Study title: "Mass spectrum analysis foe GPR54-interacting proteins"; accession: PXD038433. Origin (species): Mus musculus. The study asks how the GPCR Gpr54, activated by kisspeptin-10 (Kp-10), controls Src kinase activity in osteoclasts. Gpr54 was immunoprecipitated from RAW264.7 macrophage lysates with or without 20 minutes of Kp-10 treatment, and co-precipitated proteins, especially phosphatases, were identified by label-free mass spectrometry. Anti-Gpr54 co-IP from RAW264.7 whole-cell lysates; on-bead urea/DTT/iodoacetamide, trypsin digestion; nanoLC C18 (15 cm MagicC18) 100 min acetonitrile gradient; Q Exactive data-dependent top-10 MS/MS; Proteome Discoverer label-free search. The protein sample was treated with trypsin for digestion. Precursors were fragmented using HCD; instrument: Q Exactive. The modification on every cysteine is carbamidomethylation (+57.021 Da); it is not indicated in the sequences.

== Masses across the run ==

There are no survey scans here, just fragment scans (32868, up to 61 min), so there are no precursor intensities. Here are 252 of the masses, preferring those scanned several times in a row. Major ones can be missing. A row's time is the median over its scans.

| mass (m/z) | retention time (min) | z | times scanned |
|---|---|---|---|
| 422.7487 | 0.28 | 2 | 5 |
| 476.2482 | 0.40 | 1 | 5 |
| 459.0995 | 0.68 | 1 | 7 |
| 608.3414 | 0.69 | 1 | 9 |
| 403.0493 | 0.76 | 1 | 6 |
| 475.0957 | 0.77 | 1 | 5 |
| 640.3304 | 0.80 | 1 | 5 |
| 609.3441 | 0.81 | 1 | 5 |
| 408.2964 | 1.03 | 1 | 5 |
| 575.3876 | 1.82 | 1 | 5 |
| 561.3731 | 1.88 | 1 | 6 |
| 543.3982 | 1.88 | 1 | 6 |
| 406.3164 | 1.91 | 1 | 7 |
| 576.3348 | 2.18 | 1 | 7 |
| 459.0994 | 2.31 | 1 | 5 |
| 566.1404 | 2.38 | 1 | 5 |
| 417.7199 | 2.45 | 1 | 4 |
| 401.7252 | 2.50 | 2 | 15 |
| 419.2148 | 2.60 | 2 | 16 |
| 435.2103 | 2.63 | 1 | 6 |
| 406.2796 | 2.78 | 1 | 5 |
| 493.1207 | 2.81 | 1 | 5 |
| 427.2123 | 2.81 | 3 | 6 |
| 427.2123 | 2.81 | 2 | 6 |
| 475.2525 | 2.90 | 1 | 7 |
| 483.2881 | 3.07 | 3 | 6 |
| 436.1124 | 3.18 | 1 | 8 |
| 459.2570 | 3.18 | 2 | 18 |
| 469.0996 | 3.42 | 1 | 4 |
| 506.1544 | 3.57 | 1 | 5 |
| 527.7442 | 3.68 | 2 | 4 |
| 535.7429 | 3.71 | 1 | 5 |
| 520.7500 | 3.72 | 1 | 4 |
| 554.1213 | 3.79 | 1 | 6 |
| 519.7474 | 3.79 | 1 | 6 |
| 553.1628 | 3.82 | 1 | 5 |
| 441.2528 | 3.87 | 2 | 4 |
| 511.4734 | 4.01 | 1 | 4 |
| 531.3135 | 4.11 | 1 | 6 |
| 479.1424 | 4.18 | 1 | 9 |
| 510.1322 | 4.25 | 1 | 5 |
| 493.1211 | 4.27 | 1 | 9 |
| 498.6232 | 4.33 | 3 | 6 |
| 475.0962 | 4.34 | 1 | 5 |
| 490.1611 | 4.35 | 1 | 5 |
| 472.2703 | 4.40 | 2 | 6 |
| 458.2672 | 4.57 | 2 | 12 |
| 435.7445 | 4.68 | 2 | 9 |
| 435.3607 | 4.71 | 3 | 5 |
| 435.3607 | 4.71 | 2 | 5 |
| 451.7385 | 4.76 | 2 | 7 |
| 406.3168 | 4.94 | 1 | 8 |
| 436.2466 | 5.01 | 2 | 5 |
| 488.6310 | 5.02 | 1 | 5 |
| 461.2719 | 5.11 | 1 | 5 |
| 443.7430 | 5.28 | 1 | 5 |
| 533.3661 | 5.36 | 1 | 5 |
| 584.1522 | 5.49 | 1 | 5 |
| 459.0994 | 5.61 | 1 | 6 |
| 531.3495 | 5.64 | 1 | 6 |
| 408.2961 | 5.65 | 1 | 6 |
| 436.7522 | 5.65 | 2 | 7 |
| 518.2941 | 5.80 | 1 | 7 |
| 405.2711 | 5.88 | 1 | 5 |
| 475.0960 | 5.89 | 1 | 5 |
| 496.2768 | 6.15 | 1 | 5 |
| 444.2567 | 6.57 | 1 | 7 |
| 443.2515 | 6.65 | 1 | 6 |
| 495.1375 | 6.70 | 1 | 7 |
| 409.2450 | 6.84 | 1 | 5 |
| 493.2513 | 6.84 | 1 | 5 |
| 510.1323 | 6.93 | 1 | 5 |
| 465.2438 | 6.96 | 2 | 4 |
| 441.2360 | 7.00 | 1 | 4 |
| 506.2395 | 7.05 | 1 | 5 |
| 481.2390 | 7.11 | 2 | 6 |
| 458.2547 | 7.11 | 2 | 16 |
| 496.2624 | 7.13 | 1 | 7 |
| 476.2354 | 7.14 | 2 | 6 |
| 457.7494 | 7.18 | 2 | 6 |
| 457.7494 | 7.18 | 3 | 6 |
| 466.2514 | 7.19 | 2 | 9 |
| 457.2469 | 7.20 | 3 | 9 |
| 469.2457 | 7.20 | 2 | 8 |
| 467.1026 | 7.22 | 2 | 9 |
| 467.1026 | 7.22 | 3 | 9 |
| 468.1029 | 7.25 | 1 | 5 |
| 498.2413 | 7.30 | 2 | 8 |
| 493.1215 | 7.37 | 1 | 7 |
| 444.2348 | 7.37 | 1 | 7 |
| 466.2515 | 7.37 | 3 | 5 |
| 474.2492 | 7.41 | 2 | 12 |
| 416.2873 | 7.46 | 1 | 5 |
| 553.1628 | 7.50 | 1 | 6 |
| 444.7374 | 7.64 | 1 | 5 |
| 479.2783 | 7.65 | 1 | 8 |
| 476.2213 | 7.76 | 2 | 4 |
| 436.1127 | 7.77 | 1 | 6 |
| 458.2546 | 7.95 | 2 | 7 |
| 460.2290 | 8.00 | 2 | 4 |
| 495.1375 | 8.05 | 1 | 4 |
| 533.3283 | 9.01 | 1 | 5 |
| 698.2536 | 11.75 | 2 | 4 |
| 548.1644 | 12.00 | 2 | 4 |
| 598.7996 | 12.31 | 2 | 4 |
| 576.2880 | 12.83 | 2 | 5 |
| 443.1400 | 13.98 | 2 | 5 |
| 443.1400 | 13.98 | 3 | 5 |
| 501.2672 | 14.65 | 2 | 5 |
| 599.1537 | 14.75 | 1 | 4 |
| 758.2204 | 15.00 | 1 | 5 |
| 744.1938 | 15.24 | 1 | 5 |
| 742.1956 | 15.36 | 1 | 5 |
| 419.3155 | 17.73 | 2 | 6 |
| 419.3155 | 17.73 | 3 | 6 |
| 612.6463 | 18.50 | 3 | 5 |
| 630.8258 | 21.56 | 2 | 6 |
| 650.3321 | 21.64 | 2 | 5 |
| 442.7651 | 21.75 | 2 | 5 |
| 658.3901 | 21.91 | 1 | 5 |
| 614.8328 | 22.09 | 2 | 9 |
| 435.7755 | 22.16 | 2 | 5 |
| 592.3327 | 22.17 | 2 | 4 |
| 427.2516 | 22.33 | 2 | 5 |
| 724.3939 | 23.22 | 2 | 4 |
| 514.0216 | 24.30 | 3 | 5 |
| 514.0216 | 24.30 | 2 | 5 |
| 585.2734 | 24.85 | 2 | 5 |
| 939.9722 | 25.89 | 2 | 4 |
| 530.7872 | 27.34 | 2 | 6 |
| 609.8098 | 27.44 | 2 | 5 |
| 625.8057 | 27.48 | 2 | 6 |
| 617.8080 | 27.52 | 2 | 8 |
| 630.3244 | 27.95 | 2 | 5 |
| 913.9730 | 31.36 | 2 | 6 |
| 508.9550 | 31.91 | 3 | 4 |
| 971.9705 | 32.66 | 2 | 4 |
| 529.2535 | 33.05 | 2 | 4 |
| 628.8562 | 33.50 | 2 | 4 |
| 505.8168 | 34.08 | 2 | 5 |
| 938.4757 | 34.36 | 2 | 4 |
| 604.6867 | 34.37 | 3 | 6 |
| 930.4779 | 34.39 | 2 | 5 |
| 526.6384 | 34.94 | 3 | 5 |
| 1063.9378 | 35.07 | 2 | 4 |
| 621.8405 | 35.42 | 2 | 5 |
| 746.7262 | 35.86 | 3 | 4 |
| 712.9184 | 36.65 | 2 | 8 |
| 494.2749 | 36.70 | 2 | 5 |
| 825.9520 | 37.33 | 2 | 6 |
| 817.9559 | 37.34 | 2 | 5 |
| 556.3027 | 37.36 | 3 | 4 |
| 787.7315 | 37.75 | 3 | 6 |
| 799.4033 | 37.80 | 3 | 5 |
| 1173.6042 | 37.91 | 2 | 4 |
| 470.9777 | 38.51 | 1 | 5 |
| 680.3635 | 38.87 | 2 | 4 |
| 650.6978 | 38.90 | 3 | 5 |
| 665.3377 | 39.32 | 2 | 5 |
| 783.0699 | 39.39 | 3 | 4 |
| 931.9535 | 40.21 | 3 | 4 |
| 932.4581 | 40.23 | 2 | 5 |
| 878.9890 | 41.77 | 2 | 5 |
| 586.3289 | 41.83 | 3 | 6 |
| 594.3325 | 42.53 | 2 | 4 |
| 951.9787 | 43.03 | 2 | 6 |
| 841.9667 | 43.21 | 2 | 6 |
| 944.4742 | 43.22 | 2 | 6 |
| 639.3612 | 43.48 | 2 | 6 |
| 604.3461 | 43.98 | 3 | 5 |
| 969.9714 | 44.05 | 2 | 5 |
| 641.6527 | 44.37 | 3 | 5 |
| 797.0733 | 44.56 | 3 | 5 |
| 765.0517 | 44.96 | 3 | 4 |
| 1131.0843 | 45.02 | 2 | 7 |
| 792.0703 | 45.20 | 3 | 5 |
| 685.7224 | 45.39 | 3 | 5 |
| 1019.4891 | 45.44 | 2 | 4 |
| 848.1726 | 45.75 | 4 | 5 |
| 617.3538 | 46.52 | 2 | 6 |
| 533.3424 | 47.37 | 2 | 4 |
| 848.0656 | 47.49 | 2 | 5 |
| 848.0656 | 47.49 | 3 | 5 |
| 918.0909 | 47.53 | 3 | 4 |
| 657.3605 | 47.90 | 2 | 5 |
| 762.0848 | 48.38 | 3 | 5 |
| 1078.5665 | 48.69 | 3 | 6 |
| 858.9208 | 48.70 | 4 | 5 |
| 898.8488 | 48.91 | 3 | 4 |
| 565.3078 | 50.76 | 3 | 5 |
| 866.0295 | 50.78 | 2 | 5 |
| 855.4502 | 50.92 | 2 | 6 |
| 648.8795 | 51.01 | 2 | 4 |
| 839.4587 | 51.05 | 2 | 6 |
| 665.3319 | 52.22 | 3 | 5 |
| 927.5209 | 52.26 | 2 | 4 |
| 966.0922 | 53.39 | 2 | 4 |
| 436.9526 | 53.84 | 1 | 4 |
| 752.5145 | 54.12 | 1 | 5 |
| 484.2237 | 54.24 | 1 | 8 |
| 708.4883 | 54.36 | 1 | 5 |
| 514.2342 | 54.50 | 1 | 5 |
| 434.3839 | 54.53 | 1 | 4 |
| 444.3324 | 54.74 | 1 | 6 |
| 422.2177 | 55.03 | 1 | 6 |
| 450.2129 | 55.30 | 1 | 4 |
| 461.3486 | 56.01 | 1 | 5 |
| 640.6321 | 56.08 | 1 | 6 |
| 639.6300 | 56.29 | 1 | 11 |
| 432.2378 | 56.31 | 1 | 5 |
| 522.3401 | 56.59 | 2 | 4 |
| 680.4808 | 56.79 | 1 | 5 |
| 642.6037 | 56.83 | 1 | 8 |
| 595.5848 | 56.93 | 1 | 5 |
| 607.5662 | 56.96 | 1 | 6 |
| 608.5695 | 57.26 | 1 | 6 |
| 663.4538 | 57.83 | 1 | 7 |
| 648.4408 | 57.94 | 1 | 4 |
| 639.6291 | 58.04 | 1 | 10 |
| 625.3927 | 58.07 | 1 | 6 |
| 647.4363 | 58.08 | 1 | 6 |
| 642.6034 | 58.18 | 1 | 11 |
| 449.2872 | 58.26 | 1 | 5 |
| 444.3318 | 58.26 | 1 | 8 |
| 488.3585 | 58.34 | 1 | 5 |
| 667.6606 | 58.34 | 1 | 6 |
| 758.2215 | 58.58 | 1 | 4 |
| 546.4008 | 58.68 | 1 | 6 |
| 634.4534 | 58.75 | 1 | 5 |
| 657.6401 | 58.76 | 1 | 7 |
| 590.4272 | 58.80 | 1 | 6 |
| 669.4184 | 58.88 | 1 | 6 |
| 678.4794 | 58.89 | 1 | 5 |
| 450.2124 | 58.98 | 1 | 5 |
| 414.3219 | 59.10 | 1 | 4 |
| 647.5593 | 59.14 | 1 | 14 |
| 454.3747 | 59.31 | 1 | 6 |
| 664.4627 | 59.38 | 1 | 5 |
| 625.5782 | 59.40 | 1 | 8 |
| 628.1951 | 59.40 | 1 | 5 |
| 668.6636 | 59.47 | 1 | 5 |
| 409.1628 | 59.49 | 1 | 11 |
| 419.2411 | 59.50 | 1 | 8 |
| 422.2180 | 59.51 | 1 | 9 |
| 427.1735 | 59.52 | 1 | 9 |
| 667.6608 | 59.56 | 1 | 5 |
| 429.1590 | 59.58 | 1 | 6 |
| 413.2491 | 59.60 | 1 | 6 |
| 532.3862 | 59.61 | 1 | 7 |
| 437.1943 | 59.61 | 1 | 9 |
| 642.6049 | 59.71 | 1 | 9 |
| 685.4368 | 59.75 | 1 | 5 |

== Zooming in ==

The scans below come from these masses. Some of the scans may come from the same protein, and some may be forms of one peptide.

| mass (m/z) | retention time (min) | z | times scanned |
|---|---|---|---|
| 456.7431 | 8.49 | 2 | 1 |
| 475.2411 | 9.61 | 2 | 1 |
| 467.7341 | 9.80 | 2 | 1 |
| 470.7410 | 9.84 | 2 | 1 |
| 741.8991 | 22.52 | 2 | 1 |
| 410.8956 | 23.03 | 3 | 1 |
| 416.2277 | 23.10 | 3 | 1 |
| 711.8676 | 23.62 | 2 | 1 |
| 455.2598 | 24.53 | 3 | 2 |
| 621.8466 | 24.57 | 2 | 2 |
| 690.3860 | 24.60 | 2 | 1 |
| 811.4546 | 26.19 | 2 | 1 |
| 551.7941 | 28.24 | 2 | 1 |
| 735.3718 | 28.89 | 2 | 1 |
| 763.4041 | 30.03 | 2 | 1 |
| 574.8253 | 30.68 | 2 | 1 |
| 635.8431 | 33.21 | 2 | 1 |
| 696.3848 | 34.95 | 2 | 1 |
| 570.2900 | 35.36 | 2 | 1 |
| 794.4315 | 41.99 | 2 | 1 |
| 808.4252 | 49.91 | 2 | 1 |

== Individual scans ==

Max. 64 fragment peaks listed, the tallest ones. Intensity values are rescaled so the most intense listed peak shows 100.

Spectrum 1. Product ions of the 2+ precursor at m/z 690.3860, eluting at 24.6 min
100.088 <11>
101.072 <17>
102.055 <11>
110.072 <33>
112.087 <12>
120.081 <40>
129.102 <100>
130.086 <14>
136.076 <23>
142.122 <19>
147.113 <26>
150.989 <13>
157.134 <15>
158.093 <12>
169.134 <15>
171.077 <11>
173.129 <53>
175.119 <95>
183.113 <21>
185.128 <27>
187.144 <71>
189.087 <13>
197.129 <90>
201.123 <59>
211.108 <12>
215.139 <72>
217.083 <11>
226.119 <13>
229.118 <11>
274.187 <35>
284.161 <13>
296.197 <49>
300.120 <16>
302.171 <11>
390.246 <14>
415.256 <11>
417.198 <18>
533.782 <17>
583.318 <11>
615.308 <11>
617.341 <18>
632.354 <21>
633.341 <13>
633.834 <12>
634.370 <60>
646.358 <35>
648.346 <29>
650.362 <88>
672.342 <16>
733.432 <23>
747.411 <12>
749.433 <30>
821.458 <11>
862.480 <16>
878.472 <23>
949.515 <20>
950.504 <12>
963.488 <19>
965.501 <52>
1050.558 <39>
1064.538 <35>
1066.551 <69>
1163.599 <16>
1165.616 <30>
Candidate: ITVTSEVP(+15.99)FSKR - 0.70; alternatively anything else - 0.30
From: Large ribosomal subunit protein eL22 (Rpl22, P67984), if the peptide is right
Assignments: imm. E (102.055), imm. R-NH3 (112.087), imm. F (120.081), y1-NH3+ (158.093), TS-H2O internal (171.077), TV-CO internal (173.129), y1+ (175.119), TV-H2O internal (183.113), a2+ (187.144), TS internal (189.087), b2-H2O+ (197.129), TV internal (201.123), EV-H2O internal (211.108), b2+ (215.139), SE internal (217.083), EV internal (229.118), TVT-H2O internal (284.161), b3-H2O+ (296.197), TVT internal (302.171), y3+ (390.246), b4+ (415.256), VTSE internal (417.198), y9++ (533.782), y10++ (583.318), y5-H2O+ (632.354), y5-NH3+ (633.341), y11++ (633.834), y5+ (650.362), y6+ (749.433), y7+ (878.472), y8+ (965.501), y9+ (1066.551), y10+ (1165.616)

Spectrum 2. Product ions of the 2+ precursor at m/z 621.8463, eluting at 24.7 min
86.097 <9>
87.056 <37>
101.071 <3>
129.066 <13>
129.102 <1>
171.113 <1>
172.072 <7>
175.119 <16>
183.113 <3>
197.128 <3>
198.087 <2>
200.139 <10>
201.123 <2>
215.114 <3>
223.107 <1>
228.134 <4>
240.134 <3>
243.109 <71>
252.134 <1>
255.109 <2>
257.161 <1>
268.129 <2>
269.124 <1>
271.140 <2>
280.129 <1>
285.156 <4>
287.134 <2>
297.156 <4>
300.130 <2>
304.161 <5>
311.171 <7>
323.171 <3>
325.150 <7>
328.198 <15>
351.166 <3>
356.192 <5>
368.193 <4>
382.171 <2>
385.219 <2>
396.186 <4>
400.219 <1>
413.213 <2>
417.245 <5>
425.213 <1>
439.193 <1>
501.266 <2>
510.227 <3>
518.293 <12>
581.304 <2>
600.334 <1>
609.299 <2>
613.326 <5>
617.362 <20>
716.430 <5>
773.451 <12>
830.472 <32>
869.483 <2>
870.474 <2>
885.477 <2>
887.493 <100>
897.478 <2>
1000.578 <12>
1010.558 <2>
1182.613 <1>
Candidate: AGNLGGGVVTIER - 0.99
From: Large ribosomal subunit protein eL22 (Rpl22, P67984)
Assignments: imm. L/I (86.097), imm. N (87.056), a2+ (101.071), b2+ (129.066), LG internal (171.113), GN internal (172.072), y1+ (175.119), VT-H2O internal (183.113), NL-CO internal (200.139), VT internal (201.123), a3+ (215.114), NL internal (228.134), b3+ (243.109), GGGV internal (271.140), GNL internal (285.156), y2-NH3+ (287.134), y2+ (304.161), a4+ (328.198), b4+ (356.192), a5+ (385.219), b5-NH3+ (396.186), y3-NH3+ (400.219), b5+ (413.213), y3+ (417.245), y4-NH3+ (501.266), b7-NH3+ (510.227), y4+ (518.293), y5-NH3+ (600.334), b8-NH3+ (609.299), precursor-NH3++ (613.326), y5+ (617.362), y6+ (716.430), y7+ (773.451), y8+ (830.472), y9-H2O+ (869.483), y9-NH3+ (870.474), y9+ (887.493), y10+ (1000.578)

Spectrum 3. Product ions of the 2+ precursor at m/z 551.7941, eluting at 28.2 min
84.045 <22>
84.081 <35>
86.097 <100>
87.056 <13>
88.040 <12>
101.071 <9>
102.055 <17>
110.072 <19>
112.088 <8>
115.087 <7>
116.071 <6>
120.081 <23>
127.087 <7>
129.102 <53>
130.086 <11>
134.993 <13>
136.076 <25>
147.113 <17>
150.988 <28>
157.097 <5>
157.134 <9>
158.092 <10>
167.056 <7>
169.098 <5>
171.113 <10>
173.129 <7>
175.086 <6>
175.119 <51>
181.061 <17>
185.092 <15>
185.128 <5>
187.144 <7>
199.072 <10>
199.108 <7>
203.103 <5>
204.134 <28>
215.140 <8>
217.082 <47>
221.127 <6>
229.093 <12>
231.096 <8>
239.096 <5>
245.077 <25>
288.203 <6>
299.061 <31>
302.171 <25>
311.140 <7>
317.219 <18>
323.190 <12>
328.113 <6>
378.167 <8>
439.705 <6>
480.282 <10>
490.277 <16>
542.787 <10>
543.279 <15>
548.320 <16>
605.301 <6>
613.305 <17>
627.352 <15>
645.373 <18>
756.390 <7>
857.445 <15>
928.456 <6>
Candidate: NNLRDW(+15.99)LR - 0.90
From: Large ribosomal subunit protein eL22 (Rpl22, P67984) (or a close relative)
Assignments: imm. L/I (86.097), a1+ (87.056), imm. D (88.040), imm. R-NH3 (112.088), y1-NH3+ (158.092), y1+ (175.119), b2+ (229.093), y2+ (288.203), y3+ (490.277), precursor-H2O++ (542.787), precursor-NH3++ (543.279), y4+ (605.301), b5+ (613.305), b7+ (928.456)

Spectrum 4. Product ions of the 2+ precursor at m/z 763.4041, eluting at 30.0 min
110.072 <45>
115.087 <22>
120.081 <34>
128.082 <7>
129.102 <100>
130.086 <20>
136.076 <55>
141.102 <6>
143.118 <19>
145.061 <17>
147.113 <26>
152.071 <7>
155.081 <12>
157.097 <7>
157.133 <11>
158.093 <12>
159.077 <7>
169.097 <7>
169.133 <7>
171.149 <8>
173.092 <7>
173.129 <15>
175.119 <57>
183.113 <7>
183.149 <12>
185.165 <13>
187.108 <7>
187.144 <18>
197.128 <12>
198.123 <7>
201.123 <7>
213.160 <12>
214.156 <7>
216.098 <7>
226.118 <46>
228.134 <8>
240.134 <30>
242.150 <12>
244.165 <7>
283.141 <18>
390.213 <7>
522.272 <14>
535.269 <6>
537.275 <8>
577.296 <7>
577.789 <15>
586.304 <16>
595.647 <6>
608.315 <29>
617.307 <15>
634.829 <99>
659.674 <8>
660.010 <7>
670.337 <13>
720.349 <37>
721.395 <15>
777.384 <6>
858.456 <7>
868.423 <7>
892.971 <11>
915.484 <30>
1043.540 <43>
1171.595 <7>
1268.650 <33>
Candidate: (+43.01)-TLPQGAGHLAFSQR - 0.90
From: WD repeat-containing protein 46 (Wdr46, Q9Z0H1)
Assignments: imm. H (110.072), imm. F (120.081), b1+ (145.061), y1-NH3+ (158.093), y1+ (175.119), PQ-CO internal (198.123), SQ internal (216.098), PQ internal (226.118), b2-H2O+ (240.134), PQG internal (283.141), y3+ (390.213), y10++ (522.272), y4+ (537.275), y11-H2O++ (577.296), y11-NH3++ (577.789), y11++ (586.304), y5+ (608.315), y12++ (634.829), y6+ (721.395), y7+ (858.456), y8+ (915.484), y10+ (1043.540), y11+ (1171.595), y12+ (1268.650)

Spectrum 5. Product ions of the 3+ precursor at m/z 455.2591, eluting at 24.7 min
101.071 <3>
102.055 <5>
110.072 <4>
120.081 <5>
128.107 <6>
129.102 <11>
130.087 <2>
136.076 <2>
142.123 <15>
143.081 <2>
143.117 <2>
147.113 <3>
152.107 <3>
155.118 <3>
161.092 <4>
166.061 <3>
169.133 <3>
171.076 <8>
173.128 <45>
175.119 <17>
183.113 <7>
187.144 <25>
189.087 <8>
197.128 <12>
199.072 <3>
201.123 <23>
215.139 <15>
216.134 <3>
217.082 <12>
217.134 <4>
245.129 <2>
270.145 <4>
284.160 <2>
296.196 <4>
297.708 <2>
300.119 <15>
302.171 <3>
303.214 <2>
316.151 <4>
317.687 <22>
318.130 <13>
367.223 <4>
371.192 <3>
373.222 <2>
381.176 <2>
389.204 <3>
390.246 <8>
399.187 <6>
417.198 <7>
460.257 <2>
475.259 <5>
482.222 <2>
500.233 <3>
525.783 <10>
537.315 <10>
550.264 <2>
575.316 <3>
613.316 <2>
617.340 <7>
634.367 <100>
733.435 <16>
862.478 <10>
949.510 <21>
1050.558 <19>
Candidate: ITVTSEVPFSKR - 0.99
From: Large ribosomal subunit protein eL22 (Rpl22, P67984)
Assignments: imm. E (102.055), imm. F (120.081), TS-CO internal (161.092), TS-H2O internal (171.076), TV-CO internal (173.128), y1+ (175.119), TV-H2O internal (183.113), a2+ (187.144), TS internal (189.087), b2-H2O+ (197.128), SE-H2O internal (199.072), TV internal (201.123), b2+ (215.139), SK internal (216.134), SE internal (217.082), PF-CO internal (217.134), PF internal (245.129), TVT-H2O internal (284.160), b3-H2O+ (296.196), TSE-H2O internal (300.119), TVT internal (302.171), y2+ (303.214), SEV internal (316.151), y5++ (317.687), TSE internal (318.130), y6++ (367.223), y3-NH3+ (373.222), TVTS internal (389.204), y3+ (390.246), VTSE internal (417.198), PFSK internal (460.257), y8++ (475.259), y9++ (525.783), y4+ (537.315), y10++ (575.316), b6-H2O+ (613.316), y5-NH3+ (617.340), y5+ (634.367), y6+ (733.435), y7+ (862.478), y8+ (949.510), y9+ (1050.558)

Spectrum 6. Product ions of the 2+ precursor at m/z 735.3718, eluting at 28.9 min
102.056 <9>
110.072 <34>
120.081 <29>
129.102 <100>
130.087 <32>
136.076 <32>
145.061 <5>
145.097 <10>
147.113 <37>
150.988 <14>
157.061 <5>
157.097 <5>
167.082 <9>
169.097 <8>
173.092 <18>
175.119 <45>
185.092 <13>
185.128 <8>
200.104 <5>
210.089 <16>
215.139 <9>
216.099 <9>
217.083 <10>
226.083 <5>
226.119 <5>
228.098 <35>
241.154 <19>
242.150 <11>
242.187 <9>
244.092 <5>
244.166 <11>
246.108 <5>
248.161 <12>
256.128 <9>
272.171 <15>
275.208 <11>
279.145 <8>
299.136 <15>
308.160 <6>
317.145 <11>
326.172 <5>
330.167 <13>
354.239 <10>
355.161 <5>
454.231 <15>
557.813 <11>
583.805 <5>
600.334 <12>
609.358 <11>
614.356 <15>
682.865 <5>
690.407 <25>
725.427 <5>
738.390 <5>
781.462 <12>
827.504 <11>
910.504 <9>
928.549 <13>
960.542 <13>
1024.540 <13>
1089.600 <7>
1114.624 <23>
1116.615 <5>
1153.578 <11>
Candidate: (+43.01)-TTAENEFVM(+15.99)LKK - 0.90
From: Keratin, type II cytoskeletal 5 (KRT5, P13647, Homo sapiens) (or a close relative), a common contaminant
Assignments: imm. E (102.056), imm. F (120.081), y1-H2O+ (129.102), y1-NH3+ (130.087), b1+ (145.061), y1+ (147.113), b2-H2O+ (228.098), b2+ (246.108), y2+ (275.208), b3-H2O+ (299.136), b3+ (317.145), y6+ (781.462), y7+ (910.504), y8+ (1024.540), y9+ (1153.578)

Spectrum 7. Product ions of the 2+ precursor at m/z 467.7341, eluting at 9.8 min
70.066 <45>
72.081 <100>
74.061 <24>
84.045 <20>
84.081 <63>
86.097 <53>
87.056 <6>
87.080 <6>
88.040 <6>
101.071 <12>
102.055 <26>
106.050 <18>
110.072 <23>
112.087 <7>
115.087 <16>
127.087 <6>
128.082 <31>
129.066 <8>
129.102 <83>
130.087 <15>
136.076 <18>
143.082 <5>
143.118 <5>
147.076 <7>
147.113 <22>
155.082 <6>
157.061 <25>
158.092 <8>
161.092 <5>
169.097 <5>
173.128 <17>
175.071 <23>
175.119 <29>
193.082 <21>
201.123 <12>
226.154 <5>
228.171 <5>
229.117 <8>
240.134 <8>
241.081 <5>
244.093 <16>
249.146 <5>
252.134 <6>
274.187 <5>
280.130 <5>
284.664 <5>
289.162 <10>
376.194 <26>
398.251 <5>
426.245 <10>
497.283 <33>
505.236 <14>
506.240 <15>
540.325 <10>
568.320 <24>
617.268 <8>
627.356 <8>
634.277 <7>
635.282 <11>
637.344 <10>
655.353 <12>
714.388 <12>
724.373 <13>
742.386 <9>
Candidate: (+27.99)-RAAVAASSSS - 0.60; alternatively anything else - 0.40
From: Large ribosomal subunit protein eL37 (Rpl37, Q9D823), if the peptide is right
Assignments: imm. V (72.081), y1-H2O+ (88.040), y1+ (106.050), imm. R-NH3 (112.087), y2-H2O+ (175.071), y2+ (193.082), b5++ (249.146), b6++ (284.664), a4+ (398.251), b4+ (426.245), b5+ (497.283), a6+ (540.325), b6+ (568.320), a7+ (627.356), b7-H2O+ (637.344), b7+ (655.353), a8+ (714.388), b8-H2O+ (724.373), b8+ (742.386)

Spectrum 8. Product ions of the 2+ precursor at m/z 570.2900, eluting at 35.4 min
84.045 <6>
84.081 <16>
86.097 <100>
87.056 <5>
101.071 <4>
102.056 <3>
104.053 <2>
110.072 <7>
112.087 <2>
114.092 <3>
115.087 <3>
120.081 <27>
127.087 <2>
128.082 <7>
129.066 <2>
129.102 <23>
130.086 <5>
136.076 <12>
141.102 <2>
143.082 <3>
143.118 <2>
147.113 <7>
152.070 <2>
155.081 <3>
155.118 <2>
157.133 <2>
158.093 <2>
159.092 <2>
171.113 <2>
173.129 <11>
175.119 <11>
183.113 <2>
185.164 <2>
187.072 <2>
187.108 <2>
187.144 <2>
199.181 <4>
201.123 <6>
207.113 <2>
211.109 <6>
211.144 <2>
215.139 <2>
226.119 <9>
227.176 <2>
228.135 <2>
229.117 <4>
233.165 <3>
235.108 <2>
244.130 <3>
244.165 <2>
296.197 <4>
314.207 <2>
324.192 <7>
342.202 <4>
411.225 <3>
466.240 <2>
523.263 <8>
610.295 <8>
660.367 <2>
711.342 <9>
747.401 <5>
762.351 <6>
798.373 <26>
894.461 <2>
Candidate: (+27.99)-ISISTSGGSFR - 0.80; alternatively anything else - 0.20
From: Keratin, type II cytoskeletal 5 (KRT5, P13647, Homo sapiens) (or a close relative), a common contaminant, if the peptide is right
Assignments: imm. L/I (86.097), imm. R-NH3 (112.087), a1+ (114.092), imm. F (120.081), y1-NH3+ (158.093), y1+ (175.119), a2+ (201.123), SF-CO internal (207.113), b2-H2O+ (211.109), b2+ (229.117), SF internal (235.108), a3+ (314.207), b3-H2O+ (324.192), b3+ (342.202), b4-H2O+ (411.225), y4+ (466.240), y5+ (523.263), y6+ (610.295), y7+ (711.342), y8+ (798.373)

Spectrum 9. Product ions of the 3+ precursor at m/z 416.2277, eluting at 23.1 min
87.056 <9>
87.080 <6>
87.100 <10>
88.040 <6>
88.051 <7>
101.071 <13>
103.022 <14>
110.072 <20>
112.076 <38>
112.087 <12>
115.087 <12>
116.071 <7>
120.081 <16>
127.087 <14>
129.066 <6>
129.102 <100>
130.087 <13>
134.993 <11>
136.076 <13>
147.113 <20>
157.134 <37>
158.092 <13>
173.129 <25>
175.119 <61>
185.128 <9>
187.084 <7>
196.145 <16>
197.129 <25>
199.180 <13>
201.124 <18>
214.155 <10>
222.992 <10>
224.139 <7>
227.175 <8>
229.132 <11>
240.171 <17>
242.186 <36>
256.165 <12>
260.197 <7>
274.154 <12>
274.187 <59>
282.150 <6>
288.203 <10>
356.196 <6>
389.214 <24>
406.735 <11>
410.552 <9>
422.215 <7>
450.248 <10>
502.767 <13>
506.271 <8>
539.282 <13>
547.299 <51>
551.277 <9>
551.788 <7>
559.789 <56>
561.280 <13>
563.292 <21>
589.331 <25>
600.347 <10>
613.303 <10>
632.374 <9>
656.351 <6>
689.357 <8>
Candidate: KNNLRDW(+31.99)LR - 0.90
From: Large ribosomal subunit protein eL22 (Rpl22, P67984) (or a close relative)
Assignments: imm. N (87.056), imm. D (88.040), imm. R-NH3 (112.087), y1-NH3+ (158.092), y1+ (175.119), y2+ (288.203), precursor-NH3+++ (410.552), y7++ (502.767), y3+ (506.271), y8-NH3++ (551.277), y8++ (559.789)

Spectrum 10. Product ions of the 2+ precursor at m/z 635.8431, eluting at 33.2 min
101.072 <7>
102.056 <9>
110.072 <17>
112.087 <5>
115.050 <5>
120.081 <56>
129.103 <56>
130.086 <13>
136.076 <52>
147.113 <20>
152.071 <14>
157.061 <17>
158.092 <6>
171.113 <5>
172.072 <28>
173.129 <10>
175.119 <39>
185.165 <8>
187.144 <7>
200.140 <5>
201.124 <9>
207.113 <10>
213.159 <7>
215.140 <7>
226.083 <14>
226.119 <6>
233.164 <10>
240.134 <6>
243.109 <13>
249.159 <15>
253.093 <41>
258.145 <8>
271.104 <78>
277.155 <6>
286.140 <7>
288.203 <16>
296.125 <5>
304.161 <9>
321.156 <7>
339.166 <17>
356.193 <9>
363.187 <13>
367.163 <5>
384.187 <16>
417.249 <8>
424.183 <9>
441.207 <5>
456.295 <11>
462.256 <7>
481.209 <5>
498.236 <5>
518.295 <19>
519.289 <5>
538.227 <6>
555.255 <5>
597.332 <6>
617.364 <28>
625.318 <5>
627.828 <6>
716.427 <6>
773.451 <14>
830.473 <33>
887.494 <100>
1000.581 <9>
Relative to scan 2, the neutral mass is about 27.99 Da heavier. The peaks in common include scan 2's y3+, y4+, y5+, y6+, y7+, y8+, y9+ and y10+. Shifted by that mass: scan 2's b2+ to 157.061, b3+ to 271.104, b4+ to 384.187, b5+ to 441.207.
Candidate: (+27.99)-AGNLGGGVVTIER - 0.80; alternatively anything else - 0.20
From: Large ribosomal subunit protein eL22 (Rpl22, P67984), if the peptide is right
Assignments: imm. E (102.056), imm. R-NH3 (112.087), GG internal (115.050), b2+ (157.061), y1-NH3+ (158.092), LG internal (171.113), GN internal (172.072), VT-CO internal (173.129), y1+ (175.119), TI-CO internal (187.144), VT internal (201.124), TI internal (215.140), a3+ (243.109), b3-H2O+ (253.093), b3+ (271.104), y2+ (304.161), a4+ (356.193), b4-NH3+ (367.163), b4+ (384.187), y3+ (417.249), b5-NH3+ (424.183), b5+ (441.207), b6-NH3+ (481.209), b6+ (498.236), y4+ (518.295), b7-NH3+ (538.227), b7+ (555.255), y5+ (617.364), y6+ (716.427), y7+ (773.451), y8+ (830.473), y9+ (887.494), y10+ (1000.581)

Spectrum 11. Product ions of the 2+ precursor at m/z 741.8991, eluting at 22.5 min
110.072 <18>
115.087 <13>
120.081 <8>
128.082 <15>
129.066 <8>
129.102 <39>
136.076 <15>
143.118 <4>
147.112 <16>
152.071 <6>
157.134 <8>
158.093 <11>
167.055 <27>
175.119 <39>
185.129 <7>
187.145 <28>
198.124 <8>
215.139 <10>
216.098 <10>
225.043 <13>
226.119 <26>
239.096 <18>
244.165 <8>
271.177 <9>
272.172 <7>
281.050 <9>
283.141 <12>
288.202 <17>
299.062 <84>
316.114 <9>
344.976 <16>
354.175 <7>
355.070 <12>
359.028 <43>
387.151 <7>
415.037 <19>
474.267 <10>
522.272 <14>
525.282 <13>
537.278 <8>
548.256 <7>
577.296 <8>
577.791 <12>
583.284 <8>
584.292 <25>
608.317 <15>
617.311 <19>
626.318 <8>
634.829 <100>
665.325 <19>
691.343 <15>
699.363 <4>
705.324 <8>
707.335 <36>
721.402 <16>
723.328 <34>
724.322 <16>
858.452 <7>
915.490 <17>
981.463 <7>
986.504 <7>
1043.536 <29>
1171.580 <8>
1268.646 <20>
Against scan 4, the neutral mass is about 43.01 Da lighter. The peaks in common include scan 4's y6+, y7+, y8+, y10+, y10++, y11+, y12+ and y12++.
Candidate: TLPQGAGHLAFSQR - 0.99
From: WD repeat-containing protein 46 (Wdr46, Q9Z0H1)
Assignments: imm. H (110.072), imm. F (120.081), y1-NH3+ (158.093), y1+ (175.119), a2+ (187.145), b2+ (215.139), PQG internal (283.141), PQGA internal (354.175), y10++ (522.272), y4+ (537.278), PQGAGH internal (548.256), y11-H2O++ (577.296), y11-NH3++ (577.791), y5+ (608.317), y12-NH3++ (626.318), y12++ (634.829), y6+ (721.402), y7+ (858.452), y8+ (915.490), y9+ (986.504), y10+ (1043.536), y11+ (1171.580), y12+ (1268.646)

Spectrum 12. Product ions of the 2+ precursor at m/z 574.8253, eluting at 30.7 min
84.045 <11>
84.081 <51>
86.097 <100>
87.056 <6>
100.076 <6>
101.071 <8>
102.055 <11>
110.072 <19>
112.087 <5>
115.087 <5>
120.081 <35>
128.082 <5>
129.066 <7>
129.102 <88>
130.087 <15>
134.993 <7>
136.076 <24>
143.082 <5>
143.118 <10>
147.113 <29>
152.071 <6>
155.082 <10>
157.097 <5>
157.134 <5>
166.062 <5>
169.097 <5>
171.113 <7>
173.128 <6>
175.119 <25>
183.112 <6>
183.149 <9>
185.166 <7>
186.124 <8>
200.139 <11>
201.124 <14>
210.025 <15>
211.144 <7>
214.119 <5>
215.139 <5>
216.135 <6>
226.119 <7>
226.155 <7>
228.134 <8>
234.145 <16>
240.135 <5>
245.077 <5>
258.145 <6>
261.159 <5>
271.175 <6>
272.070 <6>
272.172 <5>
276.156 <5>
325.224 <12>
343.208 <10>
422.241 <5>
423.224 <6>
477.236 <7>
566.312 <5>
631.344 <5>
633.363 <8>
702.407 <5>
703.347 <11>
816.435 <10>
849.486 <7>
Candidate: (+43.01)-RQDLFIVSK - 0.50; alternatively anything else - 0.50
From: Aldo-keto reductase family 1 member B1 (Akr1b1, P45376), if the peptide is right
Assignments: imm. Q-NH3 (84.045), imm. K-NH3 (84.081), imm. L/I (86.097), imm. Q (101.071), imm. R-NH3 (112.087), imm. F (120.081), y1-H2O+ (129.102), y1-NH3+ (130.087), y1+ (147.113), y4-NH3++ (215.139), y2-H2O+ (216.135), y2+ (234.145), precursor-NH3++ (566.312), b5+ (703.347), b6+ (816.435)

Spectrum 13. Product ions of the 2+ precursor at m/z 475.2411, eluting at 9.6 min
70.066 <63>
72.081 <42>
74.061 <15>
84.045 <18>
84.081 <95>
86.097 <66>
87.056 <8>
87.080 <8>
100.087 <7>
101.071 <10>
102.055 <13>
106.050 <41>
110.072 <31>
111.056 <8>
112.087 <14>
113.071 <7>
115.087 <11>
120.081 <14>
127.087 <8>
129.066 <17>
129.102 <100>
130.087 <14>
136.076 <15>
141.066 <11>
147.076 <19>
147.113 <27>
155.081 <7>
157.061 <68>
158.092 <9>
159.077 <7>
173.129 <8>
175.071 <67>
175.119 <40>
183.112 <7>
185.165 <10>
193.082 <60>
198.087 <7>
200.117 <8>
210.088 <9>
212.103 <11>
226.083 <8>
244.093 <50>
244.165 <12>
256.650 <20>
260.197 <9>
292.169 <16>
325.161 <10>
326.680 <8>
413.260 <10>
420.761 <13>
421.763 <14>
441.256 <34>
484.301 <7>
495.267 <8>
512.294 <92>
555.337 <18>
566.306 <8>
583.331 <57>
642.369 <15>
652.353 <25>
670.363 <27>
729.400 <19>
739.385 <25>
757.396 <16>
Candidate: (+43.01)-RAAVAASSSS - 0.80; alternatively anything else - 0.20
From: Large ribosomal subunit protein eL37 (Rpl37, Q9D823), if the peptide is right
Assignments: imm. V (72.081), y1+ (106.050), imm. R-NH3 (112.087), y2-H2O+ (175.071), y2+ (193.082), b1+ (200.117), b5++ (256.650), b6++ (292.169), b3-NH3+ (325.161), b7-H2O++ (326.680), a4+ (413.260), b4+ (441.256), a5+ (484.301), b5-NH3+ (495.267), b5+ (512.294), a6+ (555.337), b6-NH3+ (566.306), b6+ (583.331), a7+ (642.369), b7-H2O+ (652.353), b7+ (670.363), a8+ (729.400), b8-H2O+ (739.385), b8+ (757.396)

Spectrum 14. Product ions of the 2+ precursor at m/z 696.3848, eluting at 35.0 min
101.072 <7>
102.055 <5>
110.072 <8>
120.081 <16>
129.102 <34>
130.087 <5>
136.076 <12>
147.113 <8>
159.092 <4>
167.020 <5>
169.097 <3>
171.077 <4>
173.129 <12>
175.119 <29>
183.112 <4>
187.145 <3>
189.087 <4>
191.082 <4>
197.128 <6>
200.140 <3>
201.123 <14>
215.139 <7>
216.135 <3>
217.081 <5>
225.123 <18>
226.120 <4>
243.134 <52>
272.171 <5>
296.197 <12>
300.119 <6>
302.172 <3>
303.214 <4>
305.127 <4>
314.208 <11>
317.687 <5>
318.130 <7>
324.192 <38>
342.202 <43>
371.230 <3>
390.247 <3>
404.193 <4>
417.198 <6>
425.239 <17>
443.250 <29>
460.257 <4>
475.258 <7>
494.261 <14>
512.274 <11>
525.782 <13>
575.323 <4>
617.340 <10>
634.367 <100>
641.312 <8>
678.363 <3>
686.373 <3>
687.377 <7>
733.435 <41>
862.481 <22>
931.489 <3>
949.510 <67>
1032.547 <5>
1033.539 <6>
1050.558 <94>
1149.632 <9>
Relative to scan 5, the neutral mass is about 28.00 Da heavier. The peaks in common include scan 5's y3+, y5+, y6+, y7+, y8+, y8++, y9+ and y9++. Shifted by that mass: scan 5's b2+ to 243.134.
Candidate: (+27.99)-ITVTSEVPFSKR - 0.90
From: Large ribosomal subunit protein eL22 (Rpl22, P67984)
Assignments: imm. E (102.055), imm. F (120.081), TS-H2O internal (171.077), TV-CO internal (173.129), y1+ (175.119), TV-H2O internal (183.112), TS internal (189.087), VP internal (197.128), TV internal (201.123), a2+ (215.139), SK internal (216.135), SE internal (217.081), b2-H2O+ (225.123), b2+ (243.134), TSE-H2O internal (300.119), TVT internal (302.172), y2+ (303.214), a3+ (314.208), TSE internal (318.130), b3-H2O+ (324.192), b3+ (342.202), y3+ (390.247), VTSE internal (417.198), b4-H2O+ (425.239), b4+ (443.250), PFSK internal (460.257), y8++ (475.258), b5-H2O+ (512.274), y9++ (525.782), y5-NH3+ (617.340), y5+ (634.367), b6-H2O+ (641.312), precursor-H2O++ (687.377), y6+ (733.435), y7+ (862.481), y8+ (949.510), y9-H2O+ (1032.547), y9-NH3+ (1033.539), y9+ (1050.558), y10+ (1149.632)

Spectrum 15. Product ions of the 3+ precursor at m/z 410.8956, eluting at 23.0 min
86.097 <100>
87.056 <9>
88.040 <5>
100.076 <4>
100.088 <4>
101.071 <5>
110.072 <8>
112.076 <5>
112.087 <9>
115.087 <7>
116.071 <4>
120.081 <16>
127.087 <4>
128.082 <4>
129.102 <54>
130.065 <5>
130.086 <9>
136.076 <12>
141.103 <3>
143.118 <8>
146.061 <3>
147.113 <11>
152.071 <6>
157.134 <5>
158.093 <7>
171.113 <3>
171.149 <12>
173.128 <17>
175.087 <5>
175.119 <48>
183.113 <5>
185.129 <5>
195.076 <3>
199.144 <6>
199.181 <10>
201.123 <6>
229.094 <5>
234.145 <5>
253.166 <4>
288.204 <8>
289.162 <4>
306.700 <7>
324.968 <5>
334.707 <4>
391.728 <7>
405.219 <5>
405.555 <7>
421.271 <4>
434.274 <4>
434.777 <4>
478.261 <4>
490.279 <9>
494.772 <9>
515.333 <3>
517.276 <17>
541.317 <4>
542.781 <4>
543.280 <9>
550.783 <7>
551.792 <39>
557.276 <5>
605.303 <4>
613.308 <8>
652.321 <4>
Relative to scan 3, this peptide measures about 128.09 Da heavier. Recurring here: scan 3's y1+, y2+, y3+ and y4+.
Candidate: KNNLRDW(+15.99)LR - 0.90
From: Large ribosomal subunit protein eL22 (Rpl22, P67984) (or a close relative)
Assignments: imm. L/I (86.097), imm. N (87.056), imm. D (88.040), imm. R-NH3 (112.087), y1-NH3+ (158.093), y1+ (175.119), y2+ (288.204), precursor-NH3+++ (405.219), precursor-NH3+++ isotope (405.555), y3+ (490.279), y7++ (494.772), y8-H2O++ (542.781), y8-NH3++ (543.280), y8++ (551.792), y4+ (605.303)

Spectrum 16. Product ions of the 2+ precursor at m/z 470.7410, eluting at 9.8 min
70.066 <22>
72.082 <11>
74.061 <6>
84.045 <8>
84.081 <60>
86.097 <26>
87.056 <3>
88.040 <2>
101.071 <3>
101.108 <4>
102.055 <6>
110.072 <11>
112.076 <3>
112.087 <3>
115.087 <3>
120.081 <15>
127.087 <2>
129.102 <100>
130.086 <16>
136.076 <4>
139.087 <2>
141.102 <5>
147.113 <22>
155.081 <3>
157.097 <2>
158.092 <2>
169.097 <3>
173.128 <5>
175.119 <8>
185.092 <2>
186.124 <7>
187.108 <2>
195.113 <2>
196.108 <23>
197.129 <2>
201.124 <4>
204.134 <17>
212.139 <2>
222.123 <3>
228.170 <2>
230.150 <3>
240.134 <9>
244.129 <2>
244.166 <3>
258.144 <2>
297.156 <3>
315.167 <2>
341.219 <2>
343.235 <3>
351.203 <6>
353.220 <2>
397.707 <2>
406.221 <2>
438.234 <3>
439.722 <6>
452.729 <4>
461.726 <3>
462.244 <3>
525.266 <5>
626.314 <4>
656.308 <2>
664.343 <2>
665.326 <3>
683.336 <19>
Candidate: (+27.99)-TKGTSSFGK - 0.90
From: Large ribosomal subunit protein eL37 (Rpl37, Q9D823)
Assignments: imm. T (74.061), imm. K-NH3 (84.081), imm. K (101.108), a1+ (102.055), imm. F (120.081), y1-H2O+ (129.102), y1-NH3+ (130.086), y1+ (147.113), y2-H2O+ (186.124), y2-NH3+ (187.108), y2+ (204.134), a2+ (230.150), b2-H2O+ (240.134), b2+ (258.144), b3-H2O+ (297.156), b3+ (315.167), y3+ (351.203), y8-NH3++ (397.707), y8++ (406.221), y4+ (438.234), y5+ (525.266), y6+ (626.314), y7-H2O+ (665.326), y7+ (683.336)

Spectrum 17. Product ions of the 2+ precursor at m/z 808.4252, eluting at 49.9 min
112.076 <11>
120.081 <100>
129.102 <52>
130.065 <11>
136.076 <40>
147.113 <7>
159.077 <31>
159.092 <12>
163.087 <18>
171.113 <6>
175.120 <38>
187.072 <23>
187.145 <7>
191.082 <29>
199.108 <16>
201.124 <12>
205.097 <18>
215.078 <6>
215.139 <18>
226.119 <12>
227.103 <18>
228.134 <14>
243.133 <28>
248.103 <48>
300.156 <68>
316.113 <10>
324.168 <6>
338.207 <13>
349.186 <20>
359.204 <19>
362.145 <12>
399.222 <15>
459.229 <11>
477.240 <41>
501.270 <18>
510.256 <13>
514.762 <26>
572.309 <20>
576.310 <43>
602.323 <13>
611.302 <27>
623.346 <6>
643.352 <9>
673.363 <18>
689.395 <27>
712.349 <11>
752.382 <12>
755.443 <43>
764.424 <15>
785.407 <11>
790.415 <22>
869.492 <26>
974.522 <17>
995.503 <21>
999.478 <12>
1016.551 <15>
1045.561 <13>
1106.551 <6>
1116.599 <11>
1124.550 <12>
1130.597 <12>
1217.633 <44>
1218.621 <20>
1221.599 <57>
Candidate: (+27.99)-TIGVSNFNPLQIER - 0.85; alternatively anything else - 0.15
From: Aldo-keto reductase family 1 member B1 (Akr1b1, P45376)
Assignments: imm. F (120.081), y1+ (175.120), a2+ (215.139), b2+ (243.133), b3+ (300.156), b4+ (399.222), y6+ (755.443), y7+ (869.492), y8+ (1016.551), y9+ (1130.597), y10+ (1217.633)

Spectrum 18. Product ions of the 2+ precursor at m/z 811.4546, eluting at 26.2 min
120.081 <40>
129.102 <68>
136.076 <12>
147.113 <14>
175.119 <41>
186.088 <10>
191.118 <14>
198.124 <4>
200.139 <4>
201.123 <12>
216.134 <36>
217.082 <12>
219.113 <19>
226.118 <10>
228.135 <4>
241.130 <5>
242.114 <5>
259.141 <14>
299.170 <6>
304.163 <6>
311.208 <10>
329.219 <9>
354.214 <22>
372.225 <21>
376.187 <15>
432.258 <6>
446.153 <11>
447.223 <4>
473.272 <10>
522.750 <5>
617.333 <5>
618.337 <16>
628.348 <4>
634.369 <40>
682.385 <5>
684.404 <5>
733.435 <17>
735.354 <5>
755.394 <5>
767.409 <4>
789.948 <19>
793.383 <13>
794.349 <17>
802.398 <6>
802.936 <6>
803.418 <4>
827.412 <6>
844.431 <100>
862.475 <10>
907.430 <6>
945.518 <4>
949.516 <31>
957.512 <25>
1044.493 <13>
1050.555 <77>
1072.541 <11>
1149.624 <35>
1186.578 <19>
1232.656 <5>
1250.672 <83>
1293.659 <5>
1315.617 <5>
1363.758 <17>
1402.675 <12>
Against scan 5, this peptide measures about 258.14 Da heavier. Shared peaks include scan 5's y1+, y5+, y6+, y7+, y8+ and y9+. Moved by the same mass: scan 5's b2+ to 473.272 (b4+ here).
Candidate: (+43.01)-SKITVTSEVPFSKR - 0.75; alternatively SK(+43.01)ITVTSEVPFSKR - 0.10; alternatively anything else - 0.15
From: Large ribosomal subunit protein eL22 (Rpl22, P67984), if the peptide is right
Assignments (top candidate): imm. F (120.081), y1+ (175.119), SK-H2O internal (198.124), TV internal (201.123), SK internal (216.134), SE internal (217.082), b2-H2O+ (241.130), b2-NH3+ (242.114), b2+ (259.141), b3-H2O+ (354.214), b3+ (372.225), b4+ (473.272), y5-NH3+ (617.333), y5+ (634.369), y12++ (682.385), y6+ (733.435), precursor-NH3++ (802.936), y7+ (862.475), y8+ (949.516), y9+ (1050.555), y10+ (1149.624), b11+ (1232.656), y11+ (1250.672), y12+ (1363.758)

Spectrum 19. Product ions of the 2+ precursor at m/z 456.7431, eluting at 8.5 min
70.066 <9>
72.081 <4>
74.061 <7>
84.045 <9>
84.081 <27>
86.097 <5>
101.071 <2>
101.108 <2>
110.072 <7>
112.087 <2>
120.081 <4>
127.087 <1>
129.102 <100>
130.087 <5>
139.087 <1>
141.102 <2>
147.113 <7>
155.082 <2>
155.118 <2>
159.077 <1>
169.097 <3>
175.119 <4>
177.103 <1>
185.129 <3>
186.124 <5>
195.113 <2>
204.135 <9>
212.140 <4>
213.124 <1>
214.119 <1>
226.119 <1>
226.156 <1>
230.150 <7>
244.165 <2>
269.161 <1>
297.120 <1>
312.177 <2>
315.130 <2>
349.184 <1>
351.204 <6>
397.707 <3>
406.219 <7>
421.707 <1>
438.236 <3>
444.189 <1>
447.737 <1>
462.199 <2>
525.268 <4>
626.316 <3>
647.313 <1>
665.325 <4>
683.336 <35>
Against scan 16, the neutral mass is about 28.00 Da lighter. Recurring here: scan 16's y1+, y2+, y3+, y4+, y5+, y6+, y7+ and y8++. Shifted by that mass: scan 16's b2+ to 230.150.
Candidate: TKGTSSFGK - 0.99
From: Large ribosomal subunit protein eL37 (Rpl37, Q9D823)
Assignments: a1+ (74.061), imm. K-NH3 (84.081), imm. K (101.108), imm. F (120.081), y1-H2O+ (129.102), y1-NH3+ (130.087), y1+ (147.113), y2-H2O+ (186.124), y2+ (204.135), b2-H2O+ (212.140), b2-NH3+ (213.124), b2+ (230.150), b3-H2O+ (269.161), y3+ (351.204), y8-NH3++ (397.707), y8++ (406.219), y4+ (438.236), precursor-H2O++ (447.737), y5+ (525.268), y6+ (626.316), y7-H2O+ (665.325), y7+ (683.336)

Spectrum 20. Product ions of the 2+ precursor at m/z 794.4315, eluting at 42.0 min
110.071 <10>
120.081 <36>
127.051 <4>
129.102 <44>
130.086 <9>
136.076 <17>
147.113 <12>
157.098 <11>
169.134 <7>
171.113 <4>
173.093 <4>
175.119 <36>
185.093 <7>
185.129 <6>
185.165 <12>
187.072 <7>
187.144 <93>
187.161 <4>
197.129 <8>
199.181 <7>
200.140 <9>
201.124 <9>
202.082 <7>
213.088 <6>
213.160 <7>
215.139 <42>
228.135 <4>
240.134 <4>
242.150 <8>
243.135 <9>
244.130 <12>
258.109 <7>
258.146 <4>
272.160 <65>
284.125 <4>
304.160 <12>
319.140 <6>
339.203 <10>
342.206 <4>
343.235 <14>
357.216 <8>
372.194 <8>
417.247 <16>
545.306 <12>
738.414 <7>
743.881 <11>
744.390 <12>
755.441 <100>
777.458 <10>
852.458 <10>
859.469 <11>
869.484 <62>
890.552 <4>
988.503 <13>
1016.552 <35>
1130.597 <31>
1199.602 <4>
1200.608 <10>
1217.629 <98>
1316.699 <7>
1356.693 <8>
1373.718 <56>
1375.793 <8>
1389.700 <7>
Compared with scan 17, this peptide measures about 27.99 Da lighter. The peaks in common include scan 17's y1+, y6+, y7+, y8+, y9+ and y10+. Shifted by that mass: scan 17's b2+ to 215.139, b3+ to 272.160.
Candidate: TIGVSNFNPLQIER - 0.99
From: Aldo-keto reductase family 1 member B1 (Akr1b1, P45376)
Assignments: imm. F (120.081), GV-CO internal (129.102), GV internal (157.098), IG internal (171.113), y1+ (175.119), a2+ (187.144), b2-H2O+ (197.129), SN internal (202.082), b2+ (215.139), LQ internal (242.150), IE internal (243.135), GVS internal (244.130), b3+ (272.160), y2+ (304.160), PLQ internal (339.203), IGVS internal (357.216), y3+ (417.247), y4+ (545.306), y6-NH3+ (738.414), y6+ (755.441), y7-NH3+ (852.458), y7+ (869.484), y8+ (1016.552), y9+ (1130.597), y10-NH3+ (1200.608), y10+ (1217.629), y11+ (1316.699), y12-NH3+ (1356.693), y12+ (1373.718)

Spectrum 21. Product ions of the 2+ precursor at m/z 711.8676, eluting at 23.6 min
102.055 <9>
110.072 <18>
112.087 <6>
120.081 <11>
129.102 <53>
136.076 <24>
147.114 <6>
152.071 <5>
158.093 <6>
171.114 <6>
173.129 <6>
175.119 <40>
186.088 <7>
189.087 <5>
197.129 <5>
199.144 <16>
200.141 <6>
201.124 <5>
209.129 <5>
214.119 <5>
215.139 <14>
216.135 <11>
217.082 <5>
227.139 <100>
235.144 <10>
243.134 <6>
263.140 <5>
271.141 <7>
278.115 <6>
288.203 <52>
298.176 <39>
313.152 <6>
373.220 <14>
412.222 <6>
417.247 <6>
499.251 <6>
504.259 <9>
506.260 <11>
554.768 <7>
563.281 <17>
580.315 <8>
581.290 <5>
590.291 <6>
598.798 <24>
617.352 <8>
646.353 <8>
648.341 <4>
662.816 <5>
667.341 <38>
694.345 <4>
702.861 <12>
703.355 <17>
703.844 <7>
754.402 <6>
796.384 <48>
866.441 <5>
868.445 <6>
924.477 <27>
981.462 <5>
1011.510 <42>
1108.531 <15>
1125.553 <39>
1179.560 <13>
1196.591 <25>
Candidate: (+27.99)-VVANSKESYELR - 0.90
From: Large ribosomal subunit protein eL22 (Rpl22, P67984)
Assignments: imm. E (102.055), imm. R-NH3 (112.087), imm. Y (136.076), y1-NH3+ (158.093), VA internal (171.114), y1+ (175.119), AN internal (186.088), ES-CO internal (189.087), a2+ (199.144), b2-H2O+ (209.129), EL-CO internal (215.139), SK internal (216.135), ES internal (217.082), b2+ (227.139), EL internal (243.134), y2+ (288.203), b3+ (298.176), b4+ (412.222), y3+ (417.247), b5+ (499.251), y8++ (506.260), y9-NH3++ (554.768), y9++ (563.281), y4+ (580.315), y10-NH3++ (590.291), y10++ (598.798), y5+ (667.341), precursor-H2O++ (702.861), precursor-NH3++ (703.355), y6+ (796.384), y7+ (924.477), y8+ (1011.510), y9-NH3+ (1108.531), y9+ (1125.553), y10-NH3+ (1179.560), y10+ (1196.591)

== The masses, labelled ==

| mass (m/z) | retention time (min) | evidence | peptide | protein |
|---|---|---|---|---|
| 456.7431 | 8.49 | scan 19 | TKGTSSFGK | Rpl37 |
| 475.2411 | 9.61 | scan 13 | (+43.01)-RAAVAASSSS (uncertain) | Rpl37, if the peptide is right |
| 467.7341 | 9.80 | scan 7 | (+27.99)-RAAVAASSSS (uncertain) | Rpl37, if the peptide is right |
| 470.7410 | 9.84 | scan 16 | (+27.99)-TKGTSSFGK | Rpl37 |
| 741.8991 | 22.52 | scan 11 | TLPQGAGHLAFSQR | Wdr46 |
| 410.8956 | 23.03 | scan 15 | KNNLRDW(+15.99)LR | Rpl22 (or a close relative) |
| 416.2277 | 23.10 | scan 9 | KNNLRDW(+31.99)LR | Rpl22 (or a close relative) |
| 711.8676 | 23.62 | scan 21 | (+27.99)-VVANSKESYELR | Rpl22 |
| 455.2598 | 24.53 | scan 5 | ITVTSEVPFSKR | Rpl22 |
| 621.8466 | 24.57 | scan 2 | AGNLGGGVVTIER | Rpl22 |
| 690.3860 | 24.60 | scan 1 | ITVTSEVP(+15.99)FSKR (uncertain) | Rpl22, if the peptide is right |
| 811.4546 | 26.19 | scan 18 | (+43.01)-SKITVTSEVPFSKR (uncertain) | Rpl22, if the peptide is right |
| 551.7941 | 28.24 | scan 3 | NNLRDW(+15.99)LR | Rpl22 (or a close relative) |
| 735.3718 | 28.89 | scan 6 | (+43.01)-TTAENEFVM(+15.99)LKK | KRT5 of Homo sapiens (or a close relative), a contaminant |
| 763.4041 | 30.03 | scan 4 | (+43.01)-TLPQGAGHLAFSQR | Wdr46 |
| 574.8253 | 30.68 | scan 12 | (+43.01)-RQDLFIVSK (uncertain) | Akr1b1, if the peptide is right |
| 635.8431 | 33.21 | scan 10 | (+27.99)-AGNLGGGVVTIER (uncertain) | Rpl22, if the peptide is right |
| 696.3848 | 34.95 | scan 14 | (+27.99)-ITVTSEVPFSKR | Rpl22 |
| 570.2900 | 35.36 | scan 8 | (+27.99)-ISISTSGGSFR (uncertain) | KRT5 of Homo sapiens (or a close relative), a contaminant, if the peptide is right |
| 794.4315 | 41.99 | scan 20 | TIGVSNFNPLQIER | Akr1b1 |
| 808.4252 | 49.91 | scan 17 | (+27.99)-TIGVSNFNPLQIER | Akr1b1 |

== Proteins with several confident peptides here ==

- Scans 2, 3, 5, 9, 14, 15 and 21: 5 peptides of Large ribosomal subunit protein eL22 (Rpl22, P67984). These scans cover residues 53-65, 70-81 and 93-113 of its 128 residues. 2 of the peptides could also come from a close relative. Scans 1, 10 and 18 may belong here too.